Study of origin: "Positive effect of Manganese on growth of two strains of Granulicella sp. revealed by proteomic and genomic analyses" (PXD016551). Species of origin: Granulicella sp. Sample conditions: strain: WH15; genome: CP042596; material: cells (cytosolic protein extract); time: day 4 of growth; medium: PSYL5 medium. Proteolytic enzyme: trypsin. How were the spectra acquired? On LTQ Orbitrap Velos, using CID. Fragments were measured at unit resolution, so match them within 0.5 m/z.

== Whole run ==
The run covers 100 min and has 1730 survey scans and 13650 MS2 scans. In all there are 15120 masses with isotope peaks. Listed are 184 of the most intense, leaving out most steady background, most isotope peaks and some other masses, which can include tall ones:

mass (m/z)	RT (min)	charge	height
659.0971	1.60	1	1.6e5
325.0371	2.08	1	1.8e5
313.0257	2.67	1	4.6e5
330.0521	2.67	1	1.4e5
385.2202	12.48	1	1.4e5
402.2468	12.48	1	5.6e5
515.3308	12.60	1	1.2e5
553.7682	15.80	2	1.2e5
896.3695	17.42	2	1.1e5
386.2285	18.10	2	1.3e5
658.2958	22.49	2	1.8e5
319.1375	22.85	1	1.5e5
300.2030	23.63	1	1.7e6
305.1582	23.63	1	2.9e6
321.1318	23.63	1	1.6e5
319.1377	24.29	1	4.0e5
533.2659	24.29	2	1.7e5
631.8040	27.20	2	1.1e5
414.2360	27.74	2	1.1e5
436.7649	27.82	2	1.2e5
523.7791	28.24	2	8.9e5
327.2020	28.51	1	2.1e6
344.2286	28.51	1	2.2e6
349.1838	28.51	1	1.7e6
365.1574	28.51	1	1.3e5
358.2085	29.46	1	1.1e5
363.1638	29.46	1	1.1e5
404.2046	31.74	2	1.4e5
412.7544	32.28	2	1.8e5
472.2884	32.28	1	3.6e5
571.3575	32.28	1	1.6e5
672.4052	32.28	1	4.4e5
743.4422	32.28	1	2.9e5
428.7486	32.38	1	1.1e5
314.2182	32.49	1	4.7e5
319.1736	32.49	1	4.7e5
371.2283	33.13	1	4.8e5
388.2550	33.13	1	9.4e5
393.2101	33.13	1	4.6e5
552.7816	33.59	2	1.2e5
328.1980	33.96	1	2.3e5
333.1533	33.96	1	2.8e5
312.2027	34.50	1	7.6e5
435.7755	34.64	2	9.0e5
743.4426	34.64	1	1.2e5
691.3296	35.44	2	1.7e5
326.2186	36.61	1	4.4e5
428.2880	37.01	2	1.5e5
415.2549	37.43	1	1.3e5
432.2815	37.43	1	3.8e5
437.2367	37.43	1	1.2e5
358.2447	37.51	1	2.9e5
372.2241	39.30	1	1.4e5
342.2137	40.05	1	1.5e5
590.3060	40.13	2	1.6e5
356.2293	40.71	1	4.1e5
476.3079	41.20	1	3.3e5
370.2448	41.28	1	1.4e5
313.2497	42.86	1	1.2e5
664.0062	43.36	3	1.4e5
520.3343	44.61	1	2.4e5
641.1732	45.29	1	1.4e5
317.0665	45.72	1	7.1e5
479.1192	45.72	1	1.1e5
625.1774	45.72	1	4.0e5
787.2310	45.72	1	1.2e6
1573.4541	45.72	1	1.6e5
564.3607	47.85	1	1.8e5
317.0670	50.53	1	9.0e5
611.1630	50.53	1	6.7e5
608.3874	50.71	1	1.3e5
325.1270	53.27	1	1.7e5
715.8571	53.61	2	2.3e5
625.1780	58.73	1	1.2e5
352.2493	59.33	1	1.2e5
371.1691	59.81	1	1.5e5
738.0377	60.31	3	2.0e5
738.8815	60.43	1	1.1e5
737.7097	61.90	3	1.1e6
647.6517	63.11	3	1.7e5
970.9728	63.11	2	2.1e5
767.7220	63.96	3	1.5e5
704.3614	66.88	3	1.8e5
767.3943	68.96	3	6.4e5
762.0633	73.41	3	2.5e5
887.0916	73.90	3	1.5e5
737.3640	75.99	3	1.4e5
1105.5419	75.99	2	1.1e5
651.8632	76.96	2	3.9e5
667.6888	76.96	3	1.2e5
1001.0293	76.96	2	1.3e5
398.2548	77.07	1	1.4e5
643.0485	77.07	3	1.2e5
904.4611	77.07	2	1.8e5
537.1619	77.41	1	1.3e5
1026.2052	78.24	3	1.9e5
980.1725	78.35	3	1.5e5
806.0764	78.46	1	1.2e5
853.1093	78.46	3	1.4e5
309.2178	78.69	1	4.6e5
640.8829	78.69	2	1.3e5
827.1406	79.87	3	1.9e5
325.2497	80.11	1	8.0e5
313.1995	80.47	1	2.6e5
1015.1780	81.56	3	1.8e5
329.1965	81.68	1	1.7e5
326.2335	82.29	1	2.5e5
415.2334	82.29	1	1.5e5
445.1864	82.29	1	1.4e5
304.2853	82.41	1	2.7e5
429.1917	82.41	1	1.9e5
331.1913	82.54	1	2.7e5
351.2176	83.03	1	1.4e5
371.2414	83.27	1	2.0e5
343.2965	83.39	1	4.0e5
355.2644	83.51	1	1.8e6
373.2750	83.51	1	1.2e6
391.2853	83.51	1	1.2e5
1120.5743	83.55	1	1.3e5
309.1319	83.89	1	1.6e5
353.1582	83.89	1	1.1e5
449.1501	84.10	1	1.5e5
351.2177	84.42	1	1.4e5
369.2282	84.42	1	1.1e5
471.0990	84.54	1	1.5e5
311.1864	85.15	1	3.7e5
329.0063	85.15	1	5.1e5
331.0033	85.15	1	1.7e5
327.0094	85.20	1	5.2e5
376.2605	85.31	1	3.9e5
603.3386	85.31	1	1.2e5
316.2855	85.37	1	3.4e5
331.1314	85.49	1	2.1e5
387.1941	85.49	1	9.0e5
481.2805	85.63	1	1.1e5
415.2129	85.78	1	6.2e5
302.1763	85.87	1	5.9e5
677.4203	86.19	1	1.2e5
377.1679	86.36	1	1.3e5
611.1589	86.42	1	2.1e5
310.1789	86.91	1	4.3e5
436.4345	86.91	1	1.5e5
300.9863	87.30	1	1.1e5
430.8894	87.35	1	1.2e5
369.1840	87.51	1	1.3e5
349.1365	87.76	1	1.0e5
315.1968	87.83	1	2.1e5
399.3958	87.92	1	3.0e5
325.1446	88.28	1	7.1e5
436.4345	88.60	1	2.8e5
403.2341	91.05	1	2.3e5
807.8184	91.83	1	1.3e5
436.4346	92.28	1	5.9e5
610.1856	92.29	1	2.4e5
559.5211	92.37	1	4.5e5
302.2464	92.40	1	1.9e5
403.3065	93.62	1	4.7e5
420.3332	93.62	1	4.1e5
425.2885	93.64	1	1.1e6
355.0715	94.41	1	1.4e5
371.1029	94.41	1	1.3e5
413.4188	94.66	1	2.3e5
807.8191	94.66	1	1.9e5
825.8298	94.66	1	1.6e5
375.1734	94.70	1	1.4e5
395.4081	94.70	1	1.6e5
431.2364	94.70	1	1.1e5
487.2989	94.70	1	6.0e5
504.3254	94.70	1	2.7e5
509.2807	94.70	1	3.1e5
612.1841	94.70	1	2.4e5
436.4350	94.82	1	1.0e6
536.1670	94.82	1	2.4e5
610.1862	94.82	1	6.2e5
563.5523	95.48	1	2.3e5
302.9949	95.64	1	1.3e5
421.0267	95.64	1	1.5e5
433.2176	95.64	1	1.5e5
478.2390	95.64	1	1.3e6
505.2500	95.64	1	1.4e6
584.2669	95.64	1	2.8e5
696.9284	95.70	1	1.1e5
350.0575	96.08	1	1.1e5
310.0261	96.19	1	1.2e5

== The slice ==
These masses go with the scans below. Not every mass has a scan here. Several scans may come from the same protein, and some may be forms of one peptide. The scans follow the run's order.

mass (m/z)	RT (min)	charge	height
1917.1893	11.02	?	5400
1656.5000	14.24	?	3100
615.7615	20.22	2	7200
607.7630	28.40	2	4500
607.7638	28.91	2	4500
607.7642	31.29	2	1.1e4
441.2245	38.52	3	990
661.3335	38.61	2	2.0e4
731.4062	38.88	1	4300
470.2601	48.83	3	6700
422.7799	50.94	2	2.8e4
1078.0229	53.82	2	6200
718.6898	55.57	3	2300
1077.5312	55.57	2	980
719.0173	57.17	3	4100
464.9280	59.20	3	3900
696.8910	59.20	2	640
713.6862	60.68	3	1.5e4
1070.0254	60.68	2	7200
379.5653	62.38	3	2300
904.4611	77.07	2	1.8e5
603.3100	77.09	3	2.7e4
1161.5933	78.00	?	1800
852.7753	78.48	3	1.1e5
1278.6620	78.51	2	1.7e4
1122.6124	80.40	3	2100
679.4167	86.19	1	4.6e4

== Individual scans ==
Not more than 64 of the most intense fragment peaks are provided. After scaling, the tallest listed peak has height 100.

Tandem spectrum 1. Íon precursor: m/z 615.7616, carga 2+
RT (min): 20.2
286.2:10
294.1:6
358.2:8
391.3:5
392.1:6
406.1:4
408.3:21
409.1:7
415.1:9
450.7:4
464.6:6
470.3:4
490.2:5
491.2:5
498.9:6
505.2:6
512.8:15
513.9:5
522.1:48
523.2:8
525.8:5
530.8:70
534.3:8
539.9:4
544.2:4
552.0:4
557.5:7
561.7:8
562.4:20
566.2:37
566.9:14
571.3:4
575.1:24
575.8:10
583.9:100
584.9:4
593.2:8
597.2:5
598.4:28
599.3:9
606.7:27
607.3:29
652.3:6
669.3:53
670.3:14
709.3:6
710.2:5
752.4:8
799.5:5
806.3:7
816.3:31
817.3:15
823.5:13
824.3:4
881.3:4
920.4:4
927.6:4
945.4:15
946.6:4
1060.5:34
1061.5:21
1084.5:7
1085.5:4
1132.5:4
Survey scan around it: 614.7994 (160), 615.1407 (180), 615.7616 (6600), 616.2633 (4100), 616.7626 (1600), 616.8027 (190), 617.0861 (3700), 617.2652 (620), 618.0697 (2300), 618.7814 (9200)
Assignments: {"286.2": "b3", "294.1": "y2", "391.3": "y3-NH3", "408.3": "y3", "409.1": "y3 iso1", "415.1": "b4", "505.2": "y4-NH3", "522.1": "y4", "523.2": "y4 iso1", "530.8": "y8(2+)", "534.3": "a5", "544.2": "b5-H2O", "562.4": "b5", "566.2": "y9(2+)", "606.7": "prec-H2O(2+)", "652.3": "y5-NH3", "669.3": "y5", "670.3": "y5 iso1", "709.3": "b6", "806.3": "b7-NH3", "816.3": "y6", "817.3": "y6 iso1", "823.5": "b7", "824.3": "b7 iso1", "920.4": "b8-NH3", "945.4": "y7", "1060.5": "y8", "1061.5": "y8 iso1", "1084.5": "b9", "1085.5": "b9 iso1"}
Top candidate: VADEM[Oxidation]FNNM[Oxidation]K
Reliability: 99%
Protein: a variant or close relative of DNA-directed RNA polymerase subunit beta' (rpoC, A0A4Q0T5L3, Granulicella sibirica)

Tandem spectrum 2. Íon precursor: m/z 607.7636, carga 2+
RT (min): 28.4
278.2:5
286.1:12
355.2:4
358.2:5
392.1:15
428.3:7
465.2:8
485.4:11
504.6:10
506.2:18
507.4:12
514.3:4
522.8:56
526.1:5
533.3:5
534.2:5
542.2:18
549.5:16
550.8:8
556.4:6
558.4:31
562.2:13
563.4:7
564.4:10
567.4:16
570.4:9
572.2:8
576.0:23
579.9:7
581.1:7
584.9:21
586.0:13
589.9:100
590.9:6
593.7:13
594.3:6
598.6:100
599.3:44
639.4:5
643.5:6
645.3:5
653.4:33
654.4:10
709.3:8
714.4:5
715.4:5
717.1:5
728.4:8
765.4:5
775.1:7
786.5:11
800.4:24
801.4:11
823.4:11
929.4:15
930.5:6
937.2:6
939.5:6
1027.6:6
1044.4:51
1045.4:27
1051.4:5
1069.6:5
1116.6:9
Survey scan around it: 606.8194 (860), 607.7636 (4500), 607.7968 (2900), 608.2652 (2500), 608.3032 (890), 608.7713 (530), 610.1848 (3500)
Relative to scan 1, this peptide measures about 16.00 Da lighter. The peaks in common include that scan's b3, b5, b6 and b7. Moved by the same mass: that scan's y2 to 278.2, y3 to 392.1, y4 to 506.2, y5 to 653.4, y6 to 800.4.
Assignments: {"278.2": "y2", "286.1": "b3", "392.1": "y3", "465.2": "y7(2+)", "506.2": "y4", "522.8": "y8(2+)", "534.2": "a5", "558.4": "y9(2+)", "562.2": "b5", "598.6": "prec-H2O(2+)", "653.4": "y5", "654.4": "y5 iso1", "709.3": "b6", "800.4": "y6", "801.4": "y6 iso1", "823.4": "b7", "929.4": "y7", "930.5": "y7 iso1", "1044.4": "y8", "1045.4": "y8 iso1", "1051.4": "b9-NH3"}
Top candidate: VADEM[Oxidation]FNNMK
Reliability: 99%
Protein: a variant or close relative of DNA-directed RNA polymerase subunit beta' (rpoC, A0A4Q0T5L3, Granulicella sibirica)

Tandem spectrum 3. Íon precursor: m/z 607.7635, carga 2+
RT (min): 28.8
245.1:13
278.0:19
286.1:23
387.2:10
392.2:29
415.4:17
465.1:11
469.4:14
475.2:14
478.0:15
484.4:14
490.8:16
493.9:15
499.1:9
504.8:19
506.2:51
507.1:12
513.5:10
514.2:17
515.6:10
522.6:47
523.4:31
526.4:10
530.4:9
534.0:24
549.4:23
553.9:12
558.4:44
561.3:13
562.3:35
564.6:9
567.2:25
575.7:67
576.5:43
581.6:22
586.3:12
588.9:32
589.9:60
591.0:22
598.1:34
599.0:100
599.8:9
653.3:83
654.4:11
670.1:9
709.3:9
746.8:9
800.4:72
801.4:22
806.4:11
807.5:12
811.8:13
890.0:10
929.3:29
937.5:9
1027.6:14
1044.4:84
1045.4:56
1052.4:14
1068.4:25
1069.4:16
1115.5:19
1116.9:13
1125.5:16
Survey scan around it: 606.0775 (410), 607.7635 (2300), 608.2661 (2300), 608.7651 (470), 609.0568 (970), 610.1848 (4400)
The same precursor as scan 2 and at about the same time. The peaks in common include scan 2's y3, y4, y5, y6, y7, y8, y8(2+) and y9(2+).
Assignments: {"278.0": "y2", "286.1": "b3", "387.2": "a4", "392.2": "y3", "506.2": "y4", "507.1": "y4 iso1", "522.6": "y8(2+)", "558.4": "y9(2+)", "562.3": "b5", "599.0": "prec-H2O(2+)", "653.3": "y5", "654.4": "y5 iso1", "709.3": "b6", "800.4": "y6", "801.4": "y6 iso1", "929.3": "y7", "937.5": "b8", "1044.4": "y8", "1045.4": "y8 iso1", "1068.4": "b9", "1069.4": "b9 iso1", "1115.5": "y9"}
Top candidate: VADEM[Oxidation]FNNMK
Reliability: 99%
Protein: a variant or close relative of DNA-directed RNA polymerase subunit beta' (rpoC, A0A4Q0T5L3, Granulicella sibirica)

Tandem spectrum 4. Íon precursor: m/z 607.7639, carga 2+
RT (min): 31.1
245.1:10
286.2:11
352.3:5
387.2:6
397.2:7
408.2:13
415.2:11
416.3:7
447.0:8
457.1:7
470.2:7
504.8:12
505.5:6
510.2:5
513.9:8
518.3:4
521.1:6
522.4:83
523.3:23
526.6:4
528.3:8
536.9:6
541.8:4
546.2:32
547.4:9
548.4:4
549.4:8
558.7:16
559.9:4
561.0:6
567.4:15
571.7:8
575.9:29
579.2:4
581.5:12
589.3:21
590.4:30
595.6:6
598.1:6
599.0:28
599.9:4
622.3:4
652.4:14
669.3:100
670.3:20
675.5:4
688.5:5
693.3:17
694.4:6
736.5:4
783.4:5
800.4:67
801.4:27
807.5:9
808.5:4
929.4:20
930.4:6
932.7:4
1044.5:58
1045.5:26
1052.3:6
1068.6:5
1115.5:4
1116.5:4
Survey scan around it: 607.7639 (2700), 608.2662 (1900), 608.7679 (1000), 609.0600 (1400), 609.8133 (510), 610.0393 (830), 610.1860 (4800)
Same precursor as scan 2, but 3 min later. A modification may sit on another residue here, which would move the fragments between the two sites. Recurring here: that scan's b3, y6, y7 and y8.
Assignments: {"286.2": "b3", "387.2": "a4", "397.2": "b4-H2O", "408.2": "y3", "415.2": "b4", "518.3": "a5", "522.4": "y4", "523.3": "y4 iso1", "528.3": "b5-H2O", "546.2": "b5", "547.4": "b5 iso1", "599.0": "prec-H2O(2+)", "652.4": "y5-NH3", "669.3": "y5", "670.3": "y5 iso1", "675.5": "b6-H2O", "693.3": "b6", "694.4": "b6 iso1", "783.4": "y6-NH3", "800.4": "y6", "801.4": "y6 iso1", "807.5": "b7", "808.5": "b7 iso1", "929.4": "y7", "930.4": "y7 iso1", "1044.5": "y8", "1045.5": "y8 iso1", "1115.5": "y9"}
Top candidate: VADEMFNNM[Oxidation]K
Reliability: 99%
Protein: a variant or close relative of DNA-directed RNA polymerase subunit beta' (rpoC, A0A4Q0T5L3, Granulicella sibirica)

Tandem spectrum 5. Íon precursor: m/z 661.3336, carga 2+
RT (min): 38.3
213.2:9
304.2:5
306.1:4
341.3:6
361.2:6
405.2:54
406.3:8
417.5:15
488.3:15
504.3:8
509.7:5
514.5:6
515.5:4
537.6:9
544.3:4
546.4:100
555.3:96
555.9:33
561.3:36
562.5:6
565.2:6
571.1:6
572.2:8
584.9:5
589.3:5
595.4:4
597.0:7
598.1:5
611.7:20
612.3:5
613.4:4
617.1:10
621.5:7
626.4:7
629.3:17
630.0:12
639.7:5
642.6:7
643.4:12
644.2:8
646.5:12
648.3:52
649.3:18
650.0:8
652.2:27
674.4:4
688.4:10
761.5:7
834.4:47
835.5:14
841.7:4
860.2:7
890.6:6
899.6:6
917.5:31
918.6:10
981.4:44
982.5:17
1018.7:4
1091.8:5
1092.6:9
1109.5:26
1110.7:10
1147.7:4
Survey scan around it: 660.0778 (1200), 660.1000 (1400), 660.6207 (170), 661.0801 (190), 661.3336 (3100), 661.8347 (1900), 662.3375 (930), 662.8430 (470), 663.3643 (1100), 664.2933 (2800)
Assignments: {"213.2": "b2", "304.2": "y2", "341.3": "b3", "405.2": "y3", "406.3": "y3 iso1", "488.3": "b4", "504.3": "y4", "544.3": "y5-NH3", "546.4": "y9-H2O(2+)", "555.3": "y9(2+)", "561.3": "y5", "562.5": "y5 iso1", "611.7": "y10(2+)", "648.3": "y6", "649.3": "y6 iso1", "652.2": "prec-H2O(2+)", "674.4": "b5", "761.5": "b6", "834.4": "y7", "835.5": "y7 iso1", "917.5": "b8", "918.6": "b8 iso1", "981.4": "y8", "982.5": "y8 iso1", "1109.5": "y9", "1110.7": "y9 iso1", "1147.7": "b10"}
Top candidate: VIQM[Oxidation]WSGVTER
Reliability: 99%
Protein: a variant or close relative of DNA-directed RNA polymerase subunit beta' (rpoC, A0A4Q0T5L3, Granulicella sibirica)

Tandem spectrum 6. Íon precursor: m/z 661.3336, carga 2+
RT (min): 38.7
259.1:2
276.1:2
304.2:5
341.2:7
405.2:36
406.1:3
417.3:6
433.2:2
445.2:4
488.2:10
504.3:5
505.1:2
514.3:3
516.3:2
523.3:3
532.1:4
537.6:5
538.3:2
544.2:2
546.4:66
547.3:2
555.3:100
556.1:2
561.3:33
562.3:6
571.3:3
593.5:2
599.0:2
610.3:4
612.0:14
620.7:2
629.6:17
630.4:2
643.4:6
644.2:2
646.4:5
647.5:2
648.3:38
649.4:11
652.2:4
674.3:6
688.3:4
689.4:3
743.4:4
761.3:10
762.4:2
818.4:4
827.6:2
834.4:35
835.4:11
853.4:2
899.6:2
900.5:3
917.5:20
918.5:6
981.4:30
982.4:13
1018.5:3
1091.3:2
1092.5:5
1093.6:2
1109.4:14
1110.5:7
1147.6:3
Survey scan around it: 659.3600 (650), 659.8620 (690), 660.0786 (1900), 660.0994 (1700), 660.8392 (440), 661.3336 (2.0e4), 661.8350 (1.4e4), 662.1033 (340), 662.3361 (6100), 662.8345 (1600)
The same precursor as scan 5 and at about the same time. Recurring here: scan 5's y4, y5, y6, y7, y8, y9, y9(2+) and y10(2+).
Assignments: {"304.2": "y2", "341.2": "b3", "405.2": "y3", "406.1": "y3 iso1", "488.2": "b4", "504.3": "y4", "505.1": "y4 iso1", "546.4": "y9-H2O(2+)", "555.3": "y9(2+)", "561.3": "y5", "562.3": "y5 iso1", "612.0": "y10(2+)", "646.4": "a5", "648.3": "y6", "649.4": "y6 iso1", "674.3": "b5", "743.4": "b6-H2O", "761.3": "b6", "762.4": "b6 iso1", "818.4": "b7", "834.4": "y7", "835.4": "y7 iso1", "899.6": "b8-H2O", "900.5": "b8-NH3", "917.5": "b8", "918.5": "b8 iso1", "981.4": "y8", "982.4": "y8 iso1", "1018.5": "b9", "1092.5": "y9-NH3", "1093.6": "y9-NH3 iso1", "1109.4": "y9", "1110.5": "y9 iso1", "1147.6": "b10"}
Top candidate: VIQM[Oxidation]WSGVTER
Reliability: 99%
Protein: a variant or close relative of DNA-directed RNA polymerase subunit beta' (rpoC, A0A4Q0T5L3, Granulicella sibirica)

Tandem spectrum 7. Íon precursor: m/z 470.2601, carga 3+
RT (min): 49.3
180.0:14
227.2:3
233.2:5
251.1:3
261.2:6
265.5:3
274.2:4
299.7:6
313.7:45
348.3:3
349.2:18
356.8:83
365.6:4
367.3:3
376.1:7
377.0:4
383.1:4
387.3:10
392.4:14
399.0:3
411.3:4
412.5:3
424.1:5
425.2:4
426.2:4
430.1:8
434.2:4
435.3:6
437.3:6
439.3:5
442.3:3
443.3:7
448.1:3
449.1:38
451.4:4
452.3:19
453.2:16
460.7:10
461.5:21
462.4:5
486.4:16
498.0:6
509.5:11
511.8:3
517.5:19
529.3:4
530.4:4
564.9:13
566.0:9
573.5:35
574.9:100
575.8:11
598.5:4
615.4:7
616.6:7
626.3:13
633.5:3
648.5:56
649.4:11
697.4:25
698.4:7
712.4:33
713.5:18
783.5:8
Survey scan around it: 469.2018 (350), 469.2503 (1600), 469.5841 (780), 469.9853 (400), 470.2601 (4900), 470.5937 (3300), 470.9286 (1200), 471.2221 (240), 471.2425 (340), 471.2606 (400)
Assignments: {"233.2": "a2", "261.2": "b2", "274.2": "y2", "313.7": "b5(2+)", "349.2": "b6(2+)", "356.8": "y6(2+)", "376.1": "b3", "387.3": "y3", "392.4": "y7(2+)", "460.7": "y8(2+)", "486.4": "y4", "511.8": "b9(2+)", "517.5": "y9(2+)", "574.9": "y10(2+)", "615.4": "y5", "626.3": "b5", "648.5": "y11(2+)", "697.4": "b6", "698.4": "b6 iso1", "712.4": "y6", "713.5": "y6 iso1", "783.5": "y7"}
Top candidate: LM[Oxidation]DLHAPEVIVR
Reliability: 99%
Protein: DNA-directed RNA polymerase subunit beta' (rpoC, A0A4Q0T5L3, Granulicella sibirica)

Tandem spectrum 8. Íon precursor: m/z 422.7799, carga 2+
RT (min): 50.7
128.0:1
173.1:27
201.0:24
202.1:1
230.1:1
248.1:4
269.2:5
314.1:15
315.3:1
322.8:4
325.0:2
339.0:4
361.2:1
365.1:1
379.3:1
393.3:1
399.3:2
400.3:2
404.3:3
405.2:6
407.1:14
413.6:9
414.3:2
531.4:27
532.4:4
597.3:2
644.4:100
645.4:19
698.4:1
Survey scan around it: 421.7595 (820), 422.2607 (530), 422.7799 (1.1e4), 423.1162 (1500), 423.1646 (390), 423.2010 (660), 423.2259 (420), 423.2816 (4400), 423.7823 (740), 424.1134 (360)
Assignments: {"173.1": "a2", "201.0": "b2", "248.1": "y2", "314.1": "b3", "322.8": "y6(2+)", "361.2": "y3", "413.6": "prec-H2O(2+)", "531.4": "y5", "532.4": "y5 iso1", "597.3": "b6", "644.4": "y6", "645.4": "y6 iso1", "698.4": "b7"}
Top candidate: SLLLGITK
Reliability: 99%
Protein: a variant or close relative of DNA-directed RNA polymerase subunit beta' (rpoC, A0A4Q0T5L3, Granulicella sibirica)

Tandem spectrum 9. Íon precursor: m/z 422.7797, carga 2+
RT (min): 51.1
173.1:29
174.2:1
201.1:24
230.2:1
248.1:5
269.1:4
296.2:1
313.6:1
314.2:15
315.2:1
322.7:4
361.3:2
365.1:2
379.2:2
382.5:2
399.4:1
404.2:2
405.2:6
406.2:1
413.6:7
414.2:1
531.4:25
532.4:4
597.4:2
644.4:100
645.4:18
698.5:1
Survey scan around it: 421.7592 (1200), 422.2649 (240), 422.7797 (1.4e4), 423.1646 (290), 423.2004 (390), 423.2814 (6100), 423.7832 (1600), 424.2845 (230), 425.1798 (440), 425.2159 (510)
Same precursor as scan 8 and at about the same time. Recurring here: that scan's b2, b3, b6, y2, y5, y6 and y6(2+).
Assignments: {"173.1": "a2", "201.1": "b2", "248.1": "y2", "314.2": "b3", "322.7": "y6(2+)", "379.2": "y7(2+)", "531.4": "y5", "532.4": "y5 iso1", "597.4": "b6", "644.4": "y6", "645.4": "y6 iso1"}
Top candidate: SLLLGITK
Reliability: 99%
Protein: a variant or close relative of DNA-directed RNA polymerase subunit beta' (rpoC, A0A4Q0T5L3, Granulicella sibirica)

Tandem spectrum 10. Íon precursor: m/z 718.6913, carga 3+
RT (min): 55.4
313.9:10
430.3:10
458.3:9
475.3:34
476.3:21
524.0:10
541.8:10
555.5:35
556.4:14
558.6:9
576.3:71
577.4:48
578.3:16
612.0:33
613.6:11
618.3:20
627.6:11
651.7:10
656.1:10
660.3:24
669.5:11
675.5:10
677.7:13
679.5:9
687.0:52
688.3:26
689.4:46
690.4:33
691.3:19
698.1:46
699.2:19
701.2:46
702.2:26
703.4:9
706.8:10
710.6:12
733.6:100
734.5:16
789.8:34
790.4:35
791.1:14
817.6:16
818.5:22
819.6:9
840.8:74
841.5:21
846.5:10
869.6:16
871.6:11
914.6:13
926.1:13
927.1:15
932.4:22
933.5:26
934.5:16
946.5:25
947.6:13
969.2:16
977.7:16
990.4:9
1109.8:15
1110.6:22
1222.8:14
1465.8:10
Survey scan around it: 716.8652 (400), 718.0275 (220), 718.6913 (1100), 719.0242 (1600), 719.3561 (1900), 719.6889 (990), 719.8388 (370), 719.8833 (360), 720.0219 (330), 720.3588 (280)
Assignments: {"475.3": "y4", "555.5": "b9(2+)", "576.3": "y5", "612.0": "b10(2+)", "669.5": "b11(2+)", "689.4": "y6", "698.1": "b12(2+)", "733.6": "b13(2+)", "789.8": "b14(2+)", "817.6": "y8", "818.5": "b7", "819.6": "b7 iso1", "840.8": "b15(2+)", "926.1": "b17(2+)", "932.4": "y9", "946.5": "b8", "947.6": "b8 iso1", "977.7": "y17(2+)", "1222.8": "b10", "1465.8": "b13"}
Top candidate: TVLTM[Oxidation]QQQYLDGAITNGER
Reliability: 99%
Protein: a variant or close relative of DNA-directed RNA polymerase subunit beta' (rpoC, A0A4Q0T5L3, Granulicella sibirica)

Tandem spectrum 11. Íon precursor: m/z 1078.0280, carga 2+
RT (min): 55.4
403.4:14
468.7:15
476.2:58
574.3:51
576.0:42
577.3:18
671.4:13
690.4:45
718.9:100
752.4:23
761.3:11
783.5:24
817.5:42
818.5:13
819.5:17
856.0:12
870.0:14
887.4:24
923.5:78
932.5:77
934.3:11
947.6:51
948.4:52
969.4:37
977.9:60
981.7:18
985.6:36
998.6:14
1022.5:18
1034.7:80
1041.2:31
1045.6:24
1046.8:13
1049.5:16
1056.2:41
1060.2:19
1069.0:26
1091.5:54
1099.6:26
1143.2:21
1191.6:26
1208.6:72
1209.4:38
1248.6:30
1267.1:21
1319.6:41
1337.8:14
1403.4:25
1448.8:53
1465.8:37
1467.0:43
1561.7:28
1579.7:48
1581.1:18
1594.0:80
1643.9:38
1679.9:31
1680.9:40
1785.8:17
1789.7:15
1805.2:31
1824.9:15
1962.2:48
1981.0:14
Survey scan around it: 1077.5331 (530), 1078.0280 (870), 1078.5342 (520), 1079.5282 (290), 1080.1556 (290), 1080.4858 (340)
Relative to scan 10, the neutral mass is about 0.99 Da heavier. Shared peaks include that scan's y8, y9 and y17(2+).
Assignments: {"671.4": "y6-H2O", "690.4": "b6", "817.5": "y8", "932.5": "y9", "947.6": "b8", "977.9": "y17(2+)", "1045.6": "y10", "1069.0": "prec-H2O(2+)", "1191.6": "y11-NH3", "1208.6": "y11", "1337.8": "y12", "1448.8": "b13-H2O or y13-NH3", "1465.8": "y13", "1467.0": "b13", "1561.7": "b14-H2O", "1579.7": "b14", "1594.0": "y14", "1680.9": "b15", "1824.9": "y16-NH3", "1981.0": "b18"}
Top candidate: TVLTM[Oxidation]QQQ[Deamidated]YLDGAITNGER
Reliability: 85%
Also possible: TVLTM[Oxidation]QQ[Deamidated]QYLDGAITNGER [10%]
Localization is not certain.
Protein: a variant or close relative of DNA-directed RNA polymerase subunit beta' (rpoC, A0A4Q0T5L3, Granulicella sibirica)

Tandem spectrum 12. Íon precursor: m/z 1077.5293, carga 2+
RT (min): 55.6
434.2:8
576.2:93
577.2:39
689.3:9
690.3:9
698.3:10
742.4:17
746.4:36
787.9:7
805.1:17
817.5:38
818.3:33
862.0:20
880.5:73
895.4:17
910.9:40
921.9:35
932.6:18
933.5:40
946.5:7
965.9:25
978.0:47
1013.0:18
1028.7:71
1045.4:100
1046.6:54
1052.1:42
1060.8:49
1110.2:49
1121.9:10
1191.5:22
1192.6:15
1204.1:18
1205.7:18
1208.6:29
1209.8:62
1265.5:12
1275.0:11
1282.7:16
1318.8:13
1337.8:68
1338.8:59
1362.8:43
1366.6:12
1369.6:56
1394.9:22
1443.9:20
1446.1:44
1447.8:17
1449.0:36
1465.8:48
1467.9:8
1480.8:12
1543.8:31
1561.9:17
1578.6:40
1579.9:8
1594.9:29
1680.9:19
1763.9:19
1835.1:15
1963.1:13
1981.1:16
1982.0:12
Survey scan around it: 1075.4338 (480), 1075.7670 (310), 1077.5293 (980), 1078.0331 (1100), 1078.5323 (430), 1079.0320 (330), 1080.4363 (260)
Same neutral mass as scan 10, at another charge and at about the same time. Shared peaks include scan 10's b7, b8, b13, y5, y6, y8 and y9.
Assignments: {"576.2": "y5", "577.2": "y5 iso1", "689.3": "y6", "742.4": "y7-H2O", "787.9": "y14-H2O(2+)", "817.5": "y8", "818.3": "b7", "932.6": "y9", "946.5": "b8", "1045.4": "y10", "1046.6": "y10 iso1", "1191.5": "y11-NH3", "1192.6": "y11-NH3 iso1", "1205.7": "b10-NH3", "1208.6": "y11", "1337.8": "b11", "1338.8": "b11 iso1", "1366.6": "a12", "1465.8": "b13", "1578.6": "b14"}
Top candidate: TVLTM[Oxidation]QQQYLDGAITNGER
Reliability: 99%
Protein: a variant or close relative of DNA-directed RNA polymerase subunit beta' (rpoC, A0A4Q0T5L3, Granulicella sibirica)

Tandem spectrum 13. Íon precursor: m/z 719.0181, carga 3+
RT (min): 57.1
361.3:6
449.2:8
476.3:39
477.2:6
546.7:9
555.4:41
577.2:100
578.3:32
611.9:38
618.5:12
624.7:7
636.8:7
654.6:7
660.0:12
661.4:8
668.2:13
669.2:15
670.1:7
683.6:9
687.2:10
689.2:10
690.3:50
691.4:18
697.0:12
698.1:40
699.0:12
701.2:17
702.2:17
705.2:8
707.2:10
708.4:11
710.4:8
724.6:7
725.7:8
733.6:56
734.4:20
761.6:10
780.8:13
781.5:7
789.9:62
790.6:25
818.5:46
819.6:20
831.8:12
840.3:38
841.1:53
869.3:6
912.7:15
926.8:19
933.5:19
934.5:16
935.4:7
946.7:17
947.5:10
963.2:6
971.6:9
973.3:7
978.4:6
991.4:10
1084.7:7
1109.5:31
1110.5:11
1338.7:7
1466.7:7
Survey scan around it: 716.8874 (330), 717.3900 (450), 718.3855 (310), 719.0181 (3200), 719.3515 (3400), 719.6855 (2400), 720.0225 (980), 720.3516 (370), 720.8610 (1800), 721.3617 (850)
Relative to scan 10, the neutral mass is about 0.98 Da heavier. Recurring here: that scan's b8, b9(2+), b10(2+), b12(2+) and b14(2+).
Assignments: {"361.3": "y3", "476.3": "y4", "477.2": "y4 iso1", "555.4": "b9(2+)", "577.2": "y5", "578.3": "y5 iso1", "611.9": "b10(2+)", "669.2": "y12(2+) or b11(2+)", "690.3": "y6 or b6", "698.1": "b12(2+)", "733.6": "y13(2+) or b13(2+)", "761.6": "y7", "789.9": "b14(2+)", "818.5": "y8 or b7", "840.3": "b15(2+)", "926.8": "b17(2+)", "933.5": "y9", "946.7": "b8", "947.5": "b8 iso1", "978.4": "y17(2+)", "991.4": "b18(2+)", "1109.5": "b9", "1110.5": "b9 iso1"}
Top candidate: TVLTM[Oxidation]QQQYLDGAITN[Deamidated]GER
Reliability: 98%
Protein: a variant or close relative of DNA-directed RNA polymerase subunit beta' (rpoC, A0A4Q0T5L3, Granulicella sibirica)

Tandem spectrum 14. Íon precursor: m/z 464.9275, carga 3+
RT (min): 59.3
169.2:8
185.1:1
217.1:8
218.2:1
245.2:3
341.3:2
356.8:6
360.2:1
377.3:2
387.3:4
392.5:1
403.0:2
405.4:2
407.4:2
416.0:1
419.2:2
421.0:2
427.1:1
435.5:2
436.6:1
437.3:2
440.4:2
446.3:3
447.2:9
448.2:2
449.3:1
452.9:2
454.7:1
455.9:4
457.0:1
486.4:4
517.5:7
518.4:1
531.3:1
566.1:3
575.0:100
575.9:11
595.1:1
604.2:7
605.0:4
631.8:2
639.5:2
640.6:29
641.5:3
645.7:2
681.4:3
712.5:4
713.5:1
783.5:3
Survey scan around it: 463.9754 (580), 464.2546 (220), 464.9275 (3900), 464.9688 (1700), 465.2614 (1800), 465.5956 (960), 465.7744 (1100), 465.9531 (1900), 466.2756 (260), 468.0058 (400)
Compared with scan 7, this peptide measures about 16.00 Da lighter. The peaks in common include scan 7's y3, y4, y6, y6(2+), y7, y9(2+) and y10(2+). Moved by the same mass, divided by the ion's charge: that scan's b2 to 245.2, b6 to 681.4, b6(2+) to 341.3, y11(2+) to 640.6.
Assignments: {"217.1": "a2", "245.2": "b2", "341.3": "b6(2+)", "356.8": "y6(2+)", "387.3": "y3", "486.4": "y4", "517.5": "y9(2+)", "575.0": "y10(2+)", "640.6": "y11(2+)", "681.4": "b6", "712.5": "y6", "713.5": "y6 iso1", "783.5": "y7"}
Top candidate: LMDLHAPEVIVR
Reliability: 99%
Protein: DNA-directed RNA polymerase subunit beta' (rpoC, A0A4Q0T5L3, Granulicella sibirica)

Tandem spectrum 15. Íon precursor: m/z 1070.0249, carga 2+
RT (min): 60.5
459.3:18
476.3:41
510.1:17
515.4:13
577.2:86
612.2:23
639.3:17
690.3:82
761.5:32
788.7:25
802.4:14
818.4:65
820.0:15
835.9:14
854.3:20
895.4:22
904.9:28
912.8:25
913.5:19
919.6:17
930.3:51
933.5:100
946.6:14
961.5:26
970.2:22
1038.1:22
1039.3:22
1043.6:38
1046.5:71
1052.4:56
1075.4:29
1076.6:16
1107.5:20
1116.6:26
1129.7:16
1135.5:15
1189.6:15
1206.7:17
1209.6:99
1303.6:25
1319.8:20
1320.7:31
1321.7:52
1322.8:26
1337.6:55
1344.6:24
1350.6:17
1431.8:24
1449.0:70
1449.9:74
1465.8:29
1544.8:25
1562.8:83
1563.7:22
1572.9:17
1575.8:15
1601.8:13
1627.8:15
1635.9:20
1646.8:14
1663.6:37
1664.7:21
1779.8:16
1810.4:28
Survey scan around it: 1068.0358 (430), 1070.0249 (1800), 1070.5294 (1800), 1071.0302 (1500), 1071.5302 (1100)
Relative to scan 13, the neutral mass is about 16.00 Da lighter. The peaks in common include that scan's y4, y5, y7 and y9. Moved by the same mass, divided by the ion's charge: that scan's b8 to 930.3, y17(2+) to 970.2.
Assignments: {"459.3": "y4-NH3", "476.3": "y4", "577.2": "y5", "690.3": "y6", "761.5": "y7", "802.4": "b7", "818.4": "y8", "913.5": "b8-NH3 or y16(2+)", "930.3": "b8", "933.5": "y9", "970.2": "y17(2+)", "1046.5": "y10", "1075.4": "b9-H2O", "1076.6": "b9-H2O iso1", "1189.6": "b10-NH3", "1206.7": "b10", "1209.6": "y11", "1303.6": "b11-H2O", "1321.7": "b11", "1322.8": "b11 iso1", "1337.6": "y12", "1431.8": "b13-H2O", "1449.9": "b13", "1465.8": "y13", "1544.8": "b14-H2O", "1562.8": "b14", "1563.7": "b14 iso1", "1575.8": "y14-H2O", "1646.8": "b15-NH3", "1663.6": "b15", "1664.7": "b15 iso1"}
Top candidate: TVLTMQQQYLDGAITN[Deamidated]GER
Reliability: 90%
Protein: a variant or close relative of DNA-directed RNA polymerase subunit beta' (rpoC, A0A4Q0T5L3, Granulicella sibirica)

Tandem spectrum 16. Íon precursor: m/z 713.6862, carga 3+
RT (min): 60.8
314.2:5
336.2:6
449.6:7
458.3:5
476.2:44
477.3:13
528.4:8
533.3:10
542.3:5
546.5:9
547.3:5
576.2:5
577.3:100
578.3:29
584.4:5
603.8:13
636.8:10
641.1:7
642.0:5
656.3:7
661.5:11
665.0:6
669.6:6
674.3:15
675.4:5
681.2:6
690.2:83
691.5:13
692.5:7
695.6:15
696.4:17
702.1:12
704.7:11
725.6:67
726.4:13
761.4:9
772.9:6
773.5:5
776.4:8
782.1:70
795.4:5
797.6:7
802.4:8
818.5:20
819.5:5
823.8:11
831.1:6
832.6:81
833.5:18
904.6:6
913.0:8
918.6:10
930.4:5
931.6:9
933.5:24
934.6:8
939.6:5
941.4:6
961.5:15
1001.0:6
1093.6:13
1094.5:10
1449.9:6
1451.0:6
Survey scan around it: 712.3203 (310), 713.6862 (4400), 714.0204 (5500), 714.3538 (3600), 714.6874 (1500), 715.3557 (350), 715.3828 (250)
Same neutral mass as scan 15, in a different charge state and at about the same time. Shared peaks include scan 15's b7, b8, y4, y5, y6, y7, y8 and y9.
Assignments: {"314.2": "b3", "476.2": "y4", "477.3": "y4 iso1", "528.4": "b5-H2O", "546.5": "b5", "577.3": "y5", "578.3": "y5 iso1", "603.8": "b10(2+)", "656.3": "b6-H2O", "661.5": "b11(2+)", "669.6": "y12(2+)", "674.3": "b6", "675.4": "b6 iso1", "690.2": "y6", "725.6": "b13(2+)", "761.4": "y7", "772.9": "b14-H2O(2+)", "782.1": "b14(2+)", "797.6": "y14(2+)", "802.4": "b7", "818.5": "y8", "819.5": "y8 iso1", "832.6": "b15(2+)", "904.6": "y16-H2O(2+)", "918.6": "b17(2+)", "930.4": "b8", "933.5": "y9", "934.6": "y9 iso1", "1093.6": "b9", "1094.5": "b9 iso1"}
Top candidate: TVLTMQQQYLDGAITN[Deamidated]GER
Reliability: 95%
Protein: a variant or close relative of DNA-directed RNA polymerase subunit beta' (rpoC, A0A4Q0T5L3, Granulicella sibirica)

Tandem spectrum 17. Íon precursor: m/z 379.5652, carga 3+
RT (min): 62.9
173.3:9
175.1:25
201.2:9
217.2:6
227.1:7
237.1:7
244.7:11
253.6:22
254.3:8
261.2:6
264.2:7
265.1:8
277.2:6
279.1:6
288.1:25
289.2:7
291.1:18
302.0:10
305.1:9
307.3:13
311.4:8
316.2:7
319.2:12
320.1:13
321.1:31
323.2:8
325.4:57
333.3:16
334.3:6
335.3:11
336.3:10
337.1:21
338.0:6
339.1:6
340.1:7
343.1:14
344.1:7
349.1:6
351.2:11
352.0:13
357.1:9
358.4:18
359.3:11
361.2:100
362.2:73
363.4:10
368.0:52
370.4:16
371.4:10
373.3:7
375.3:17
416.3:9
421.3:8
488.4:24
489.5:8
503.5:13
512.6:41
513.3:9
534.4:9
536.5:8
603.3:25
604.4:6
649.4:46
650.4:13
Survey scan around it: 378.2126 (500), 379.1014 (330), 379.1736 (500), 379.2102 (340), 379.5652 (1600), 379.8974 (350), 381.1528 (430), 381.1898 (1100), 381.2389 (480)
Assignments: {"175.1": "y1", "288.1": "y2", "325.4": "b6(2+)", "375.3": "y3", "421.3": "b4", "488.4": "y4", "489.5": "y4 iso1", "512.6": "y9(2+)", "534.4": "b5", "603.3": "y5", "604.4": "y5 iso1", "649.4": "b6", "650.4": "b6 iso1"}
Top candidate: IGHLLDISLR
Reliability: 99%
Protein: DNA-directed RNA polymerase subunit beta' (rpoC, A0A4Q0T5L3, Granulicella sibirica)

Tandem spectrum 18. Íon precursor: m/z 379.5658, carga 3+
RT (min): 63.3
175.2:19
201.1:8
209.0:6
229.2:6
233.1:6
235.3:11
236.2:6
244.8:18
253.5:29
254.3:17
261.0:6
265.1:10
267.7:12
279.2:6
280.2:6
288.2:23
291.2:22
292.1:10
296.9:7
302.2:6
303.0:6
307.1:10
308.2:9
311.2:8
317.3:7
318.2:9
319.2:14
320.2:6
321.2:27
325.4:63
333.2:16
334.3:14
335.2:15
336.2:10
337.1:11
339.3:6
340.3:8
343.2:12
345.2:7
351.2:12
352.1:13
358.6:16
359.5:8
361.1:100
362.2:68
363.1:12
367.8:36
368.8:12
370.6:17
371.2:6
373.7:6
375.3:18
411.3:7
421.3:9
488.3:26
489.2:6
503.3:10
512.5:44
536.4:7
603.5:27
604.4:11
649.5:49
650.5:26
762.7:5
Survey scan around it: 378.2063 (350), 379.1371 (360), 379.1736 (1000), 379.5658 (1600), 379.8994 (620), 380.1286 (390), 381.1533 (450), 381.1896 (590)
Same precursor as scan 17 and at about the same time. Shared peaks include that scan's b6, b6(2+), y1, y2, y3, y4, y5 and y9(2+).
Assignments: {"175.2": "y1", "244.8": "y4(2+)", "267.7": "b5(2+)", "280.2": "a3", "288.2": "y2", "302.2": "y5(2+)", "325.4": "b6(2+)", "375.3": "y3", "421.3": "b4", "488.3": "y4", "489.2": "y4 iso1", "512.5": "y9(2+)", "603.5": "y5", "604.4": "y5 iso1", "649.5": "b6", "650.5": "b6 iso1"}
Top candidate: IGHLLDISLR
Reliability: 99%
Protein: DNA-directed RNA polymerase subunit beta' (rpoC, A0A4Q0T5L3, Granulicella sibirica)

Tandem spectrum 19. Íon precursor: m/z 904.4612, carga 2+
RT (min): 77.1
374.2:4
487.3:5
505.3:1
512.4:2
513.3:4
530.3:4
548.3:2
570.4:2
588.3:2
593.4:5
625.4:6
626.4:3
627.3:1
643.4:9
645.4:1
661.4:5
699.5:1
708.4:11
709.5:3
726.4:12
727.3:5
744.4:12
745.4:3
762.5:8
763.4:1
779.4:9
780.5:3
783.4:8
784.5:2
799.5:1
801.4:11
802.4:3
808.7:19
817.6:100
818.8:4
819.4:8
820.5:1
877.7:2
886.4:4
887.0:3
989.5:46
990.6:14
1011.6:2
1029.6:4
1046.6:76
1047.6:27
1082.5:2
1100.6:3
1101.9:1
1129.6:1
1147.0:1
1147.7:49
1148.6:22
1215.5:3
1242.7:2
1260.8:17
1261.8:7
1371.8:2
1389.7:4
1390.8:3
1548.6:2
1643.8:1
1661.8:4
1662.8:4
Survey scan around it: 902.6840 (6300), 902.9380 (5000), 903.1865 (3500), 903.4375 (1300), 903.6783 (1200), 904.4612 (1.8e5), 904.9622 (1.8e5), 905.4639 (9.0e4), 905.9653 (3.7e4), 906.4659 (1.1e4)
Assignments: {"530.3": "b5-H2O", "548.3": "b5", "593.4": "y5", "643.4": "b6-H2O", "661.4": "b6", "708.4": "y6", "709.5": "y6 iso1", "744.4": "b7-H2O", "762.5": "b7", "763.4": "b7 iso1", "779.4": "y7", "780.5": "y7 iso1", "801.4": "b8-H2O", "802.4": "b8-H2O iso1", "808.7": "y15-H2O(2+)", "817.6": "y15(2+)", "819.4": "b8", "820.5": "b8 iso1", "989.5": "y9", "990.6": "y9 iso1", "1011.6": "b10-H2O", "1046.6": "y10", "1047.6": "y10 iso1", "1082.5": "b11-H2O", "1100.6": "b11", "1129.6": "y11-H2O", "1147.7": "y11", "1148.6": "y11 iso1", "1215.5": "b12", "1242.7": "y12-H2O", "1260.8": "y12", "1261.8": "y12 iso1", "1371.8": "y13-H2O", "1389.7": "y13", "1390.8": "y13 iso1", "1643.8": "b16-H2O", "1661.8": "b16", "1662.8": "b16 iso1"}
Top candidate: SSPFELTGPIADFDAIK
Reliability: 99%
Protein: DNA-directed RNA polymerase subunit beta' (rpoC, A0A4Q0T5L3, Granulicella sibirica)

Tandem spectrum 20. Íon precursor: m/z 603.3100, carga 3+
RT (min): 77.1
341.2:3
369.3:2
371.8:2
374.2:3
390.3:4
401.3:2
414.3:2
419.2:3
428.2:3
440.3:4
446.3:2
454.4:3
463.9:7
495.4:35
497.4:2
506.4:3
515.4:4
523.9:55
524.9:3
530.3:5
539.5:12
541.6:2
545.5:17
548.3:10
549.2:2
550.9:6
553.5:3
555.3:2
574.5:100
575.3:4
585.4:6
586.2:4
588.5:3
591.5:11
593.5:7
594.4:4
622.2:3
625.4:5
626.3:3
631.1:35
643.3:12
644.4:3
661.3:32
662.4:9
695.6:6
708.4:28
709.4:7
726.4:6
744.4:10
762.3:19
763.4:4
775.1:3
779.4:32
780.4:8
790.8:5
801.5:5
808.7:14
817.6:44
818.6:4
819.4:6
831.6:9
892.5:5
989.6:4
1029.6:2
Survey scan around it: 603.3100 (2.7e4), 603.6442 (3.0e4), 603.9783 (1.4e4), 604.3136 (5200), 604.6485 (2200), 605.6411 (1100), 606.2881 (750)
The same neutral mass as scan 19, in a different charge state and at about the same time. Shared peaks include that scan's b6, b7, b8, y5, y6, y7, y9 and y15(2+).
Assignments: {"419.2": "b4", "428.2": "y4-H2O", "446.3": "y4", "495.4": "y9(2+)", "523.9": "y10(2+)", "530.3": "b5-H2O", "548.3": "b5", "549.2": "b5 iso1", "574.5": "y11(2+)", "593.5": "y5", "594.4": "y5 iso1", "631.1": "y12(2+)", "643.3": "b6-H2O", "644.4": "b6-H2O iso1", "661.3": "b6", "662.4": "b6 iso1", "695.6": "y13(2+)", "708.4": "y6", "709.4": "y6 iso1", "744.4": "b7-H2O", "762.3": "b7", "763.4": "b7 iso1", "779.4": "y7", "780.4": "y7 iso1", "808.7": "y15-H2O(2+)", "817.6": "y15(2+)", "819.4": "b8", "831.6": "b16(2+)", "892.5": "y8", "989.6": "y9", "1029.6": "b10"}
Top candidate: SSPFELTGPIADFDAIK
Reliability: 99%
Protein: DNA-directed RNA polymerase subunit beta' (rpoC, A0A4Q0T5L3, Granulicella sibirica)

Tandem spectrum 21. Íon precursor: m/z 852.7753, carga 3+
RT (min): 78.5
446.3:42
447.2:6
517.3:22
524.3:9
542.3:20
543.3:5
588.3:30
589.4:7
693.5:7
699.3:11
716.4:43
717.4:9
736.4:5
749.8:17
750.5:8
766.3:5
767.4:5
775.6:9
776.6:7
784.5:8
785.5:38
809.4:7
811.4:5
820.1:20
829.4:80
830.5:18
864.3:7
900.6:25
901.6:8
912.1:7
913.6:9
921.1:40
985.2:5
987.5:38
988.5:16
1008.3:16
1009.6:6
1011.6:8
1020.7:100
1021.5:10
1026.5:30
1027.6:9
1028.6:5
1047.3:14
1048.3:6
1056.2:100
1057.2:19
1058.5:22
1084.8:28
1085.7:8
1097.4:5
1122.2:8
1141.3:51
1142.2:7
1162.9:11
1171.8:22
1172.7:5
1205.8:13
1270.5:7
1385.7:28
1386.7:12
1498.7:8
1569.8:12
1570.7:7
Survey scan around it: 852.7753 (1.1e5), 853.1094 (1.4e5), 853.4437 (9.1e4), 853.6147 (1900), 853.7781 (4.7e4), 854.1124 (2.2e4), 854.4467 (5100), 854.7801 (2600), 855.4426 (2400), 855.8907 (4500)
Assignments: {"446.3": "y4", "447.2": "y4 iso1", "517.3": "y5", "524.3": "b5-H2O", "542.3": "b5", "543.3": "b5 iso1", "588.3": "y6", "589.4": "y6 iso1", "693.5": "b12(2+)", "699.3": "y7-NH3 or y14-H2O(2+)", "716.4": "y7", "717.4": "y7 iso1", "749.8": "b13(2+)", "784.5": "b7", "785.5": "b14(2+)", "811.4": "y8-H2O", "820.1": "b15-H2O(2+)", "829.4": "y8", "830.5": "y8 iso1", "864.3": "b16(2+)", "900.6": "y9", "901.6": "y9 iso1", "912.1": "b17-H2O(2+)", "913.6": "b8", "921.1": "b17(2+)", "985.2": "b18(2+)", "987.5": "y10", "988.5": "y10 iso1", "1008.3": "y19(2+)", "1011.6": "b19-H2O(2+)", "1020.7": "b19(2+)", "1026.5": "b9", "1027.6": "b9 iso1", "1047.3": "b20-H2O(2+)", "1056.2": "b20(2+)", "1058.5": "y11", "1084.8": "b21(2+)", "1122.2": "y21(2+)", "1141.3": "b22(2+)", "1171.8": "y22(2+) or y12", "1205.8": "b23(2+)", "1270.5": "b11", "1385.7": "b12", "1386.7": "b12 iso1", "1498.7": "b13", "1569.8": "b14", "1570.7": "b14 iso1"}
Top candidate: TIVEVNQEIDEDLASAIQAAGIEK
Reliability: 99%
Protein: a variant or close relative of DNA-directed RNA polymerase subunit beta' (rpoC, A0A4Q0T5L3, Granulicella sibirica)

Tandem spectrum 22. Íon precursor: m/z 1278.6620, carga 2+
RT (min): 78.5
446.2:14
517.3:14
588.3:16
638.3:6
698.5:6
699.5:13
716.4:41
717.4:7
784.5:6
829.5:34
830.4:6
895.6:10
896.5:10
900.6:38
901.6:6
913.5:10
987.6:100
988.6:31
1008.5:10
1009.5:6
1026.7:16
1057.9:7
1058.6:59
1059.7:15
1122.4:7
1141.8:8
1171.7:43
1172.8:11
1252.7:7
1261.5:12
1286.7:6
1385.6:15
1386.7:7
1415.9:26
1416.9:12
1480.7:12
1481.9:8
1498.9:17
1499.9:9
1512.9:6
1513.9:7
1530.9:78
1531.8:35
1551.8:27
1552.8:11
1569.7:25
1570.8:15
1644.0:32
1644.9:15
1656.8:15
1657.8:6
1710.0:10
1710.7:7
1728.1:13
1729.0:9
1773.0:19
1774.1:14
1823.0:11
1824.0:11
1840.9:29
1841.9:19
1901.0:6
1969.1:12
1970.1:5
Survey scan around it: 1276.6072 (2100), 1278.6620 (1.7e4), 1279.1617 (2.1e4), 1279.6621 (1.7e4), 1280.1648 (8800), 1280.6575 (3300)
The same neutral mass as scan 21, at another charge and at about the same time. Shared peaks include that scan's y5, y6, y7, y8, y9, y10, y11 and y21(2+).
Assignments: {"446.2": "y4", "517.3": "y5", "588.3": "y6", "638.3": "b6-H2O", "698.5": "y7-H2O", "699.5": "y7-NH3 or y14-H2O(2+)", "716.4": "y7", "717.4": "y7 iso1", "784.5": "b7", "829.5": "y8", "830.4": "y8 iso1", "895.6": "b8-H2O", "900.6": "y9", "901.6": "y9 iso1", "913.5": "b8", "987.6": "y10", "988.6": "y10 iso1", "1008.5": "b9-H2O", "1026.7": "b9", "1057.9": "y20(2+)", "1058.6": "y11", "1059.7": "y11 iso1", "1122.4": "y21(2+)", "1141.8": "b10", "1171.7": "y12", "1172.8": "y12 iso1", "1252.7": "b11-H2O", "1286.7": "y13", "1385.6": "b12", "1386.7": "b12 iso1", "1415.9": "y14", "1416.9": "y14 iso1", "1498.9": "b13", "1499.9": "b13 iso1", "1512.9": "y15-H2O", "1513.9": "y15-NH3", "1530.9": "y15", "1531.8": "y15 iso1", "1551.8": "b14-H2O", "1569.7": "b14", "1570.8": "b14 iso1", "1644.0": "y16", "1644.9": "y16 iso1", "1656.8": "b15", "1657.8": "b15 iso1", "1710.7": "b16-NH3", "1773.0": "y17", "1774.1": "y17 iso1", "1823.0": "b17-H2O", "1824.0": "b17-H2O iso1", "1840.9": "b17", "1841.9": "b17 iso1", "1901.0": "y18", "1969.1": "b18", "1970.1": "b18 iso1"}
Top candidate: TIVEVNQEIDEDLASAIQAAGIEK
Reliability: 99%
Protein: a variant or close relative of DNA-directed RNA polymerase subunit beta' (rpoC, A0A4Q0T5L3, Granulicella sibirica)

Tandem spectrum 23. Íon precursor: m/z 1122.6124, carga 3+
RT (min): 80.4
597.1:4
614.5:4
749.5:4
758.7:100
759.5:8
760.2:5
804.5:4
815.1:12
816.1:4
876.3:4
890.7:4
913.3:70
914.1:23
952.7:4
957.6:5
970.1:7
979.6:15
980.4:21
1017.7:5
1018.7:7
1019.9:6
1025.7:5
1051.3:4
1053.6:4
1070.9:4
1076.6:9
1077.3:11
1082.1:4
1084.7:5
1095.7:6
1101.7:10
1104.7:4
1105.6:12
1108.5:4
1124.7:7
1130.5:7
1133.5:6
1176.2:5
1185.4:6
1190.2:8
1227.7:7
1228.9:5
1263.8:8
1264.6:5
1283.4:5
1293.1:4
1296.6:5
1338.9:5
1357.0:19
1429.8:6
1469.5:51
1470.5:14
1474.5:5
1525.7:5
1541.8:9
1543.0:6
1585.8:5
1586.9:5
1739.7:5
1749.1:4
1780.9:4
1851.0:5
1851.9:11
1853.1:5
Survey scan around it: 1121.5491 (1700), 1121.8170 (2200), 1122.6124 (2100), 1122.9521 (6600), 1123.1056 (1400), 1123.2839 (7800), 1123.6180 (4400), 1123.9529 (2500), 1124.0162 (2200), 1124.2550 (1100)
Assignments: {"614.5": "y6", "758.7": "y14(2+)", "815.1": "y15(2+)", "913.3": "y17(2+)", "979.6": "y26(3+)", "1076.6": "y20(2+)", "1101.7": "b9", "1190.2": "y22(2+)", "1541.8": "b13", "1851.0": "b16"}
Top candidate: SDNLPQWM[Oxidation]ILDVIPVIPPELRPLVPLDGGR
Reliability: 55%
Protein: DNA-directed RNA polymerase subunit beta' (rpoC, A0A4Q0T5L3, Granulicella sibirica), if the peptide is right

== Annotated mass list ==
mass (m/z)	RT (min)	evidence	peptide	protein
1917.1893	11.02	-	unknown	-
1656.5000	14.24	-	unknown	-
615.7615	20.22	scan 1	VADEM[Oxidation]FNNM[Oxidation]K	a variant or close relative of rpoC
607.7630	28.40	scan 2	VADEM[Oxidation]FNNMK	a variant or close relative of rpoC
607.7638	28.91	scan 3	VADEM[Oxidation]FNNMK	a variant or close relative of rpoC
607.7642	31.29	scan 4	VADEMFNNM[Oxidation]K	a variant or close relative of rpoC
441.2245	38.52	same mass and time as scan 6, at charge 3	VIQM[Oxidation]WSGVTER	a variant or close relative of rpoC
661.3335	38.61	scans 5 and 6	VIQM[Oxidation]WSGVTER	a variant or close relative of rpoC
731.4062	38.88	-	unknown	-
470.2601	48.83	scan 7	LM[Oxidation]DLHAPEVIVR	rpoC
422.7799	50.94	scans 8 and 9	SLLLGITK	a variant or close relative of rpoC
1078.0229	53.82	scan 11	TVLTM[Oxidation]QQQ[Deamidated]YLDGAITNGER (site uncertain)	a variant or close relative of rpoC
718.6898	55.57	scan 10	TVLTM[Oxidation]QQQYLDGAITNGER	a variant or close relative of rpoC
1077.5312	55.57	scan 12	TVLTM[Oxidation]QQQYLDGAITNGER	a variant or close relative of rpoC
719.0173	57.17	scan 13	TVLTM[Oxidation]QQQYLDGAITN[Deamidated]GER	a variant or close relative of rpoC
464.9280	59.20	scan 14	LMDLHAPEVIVR	rpoC
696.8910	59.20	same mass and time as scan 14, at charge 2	LMDLHAPEVIVR	rpoC
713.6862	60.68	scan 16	TVLTMQQQYLDGAITN[Deamidated]GER	a variant or close relative of rpoC
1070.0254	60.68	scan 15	TVLTMQQQYLDGAITN[Deamidated]GER	a variant or close relative of rpoC
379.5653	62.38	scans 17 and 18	IGHLLDISLR	rpoC
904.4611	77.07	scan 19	SSPFELTGPIADFDAIK	rpoC
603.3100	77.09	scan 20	SSPFELTGPIADFDAIK	rpoC
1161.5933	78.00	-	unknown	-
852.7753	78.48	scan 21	TIVEVNQEIDEDLASAIQAAGIEK	a variant or close relative of rpoC
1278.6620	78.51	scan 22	TIVEVNQEIDEDLASAIQAAGIEK	a variant or close relative of rpoC
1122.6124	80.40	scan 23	SDNLPQWM[Oxidation]ILDVIPVIPPELRPLVPLDGGR (uncertain)	rpoC, if the peptide is right
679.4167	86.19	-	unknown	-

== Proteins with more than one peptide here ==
- Scans 1, 2, 3, 4, 5, 6, 7, 8, 9, 10, 11, 12, 13, 14, 15, 16, 17, 18, 19, 20, 21 and 22: 8 peptides of DNA-directed RNA polymerase subunit beta' (rpoC, A0A4Q0T5L3, Granulicella sibirica) or of its close relatives. Scan 23 may belong here too.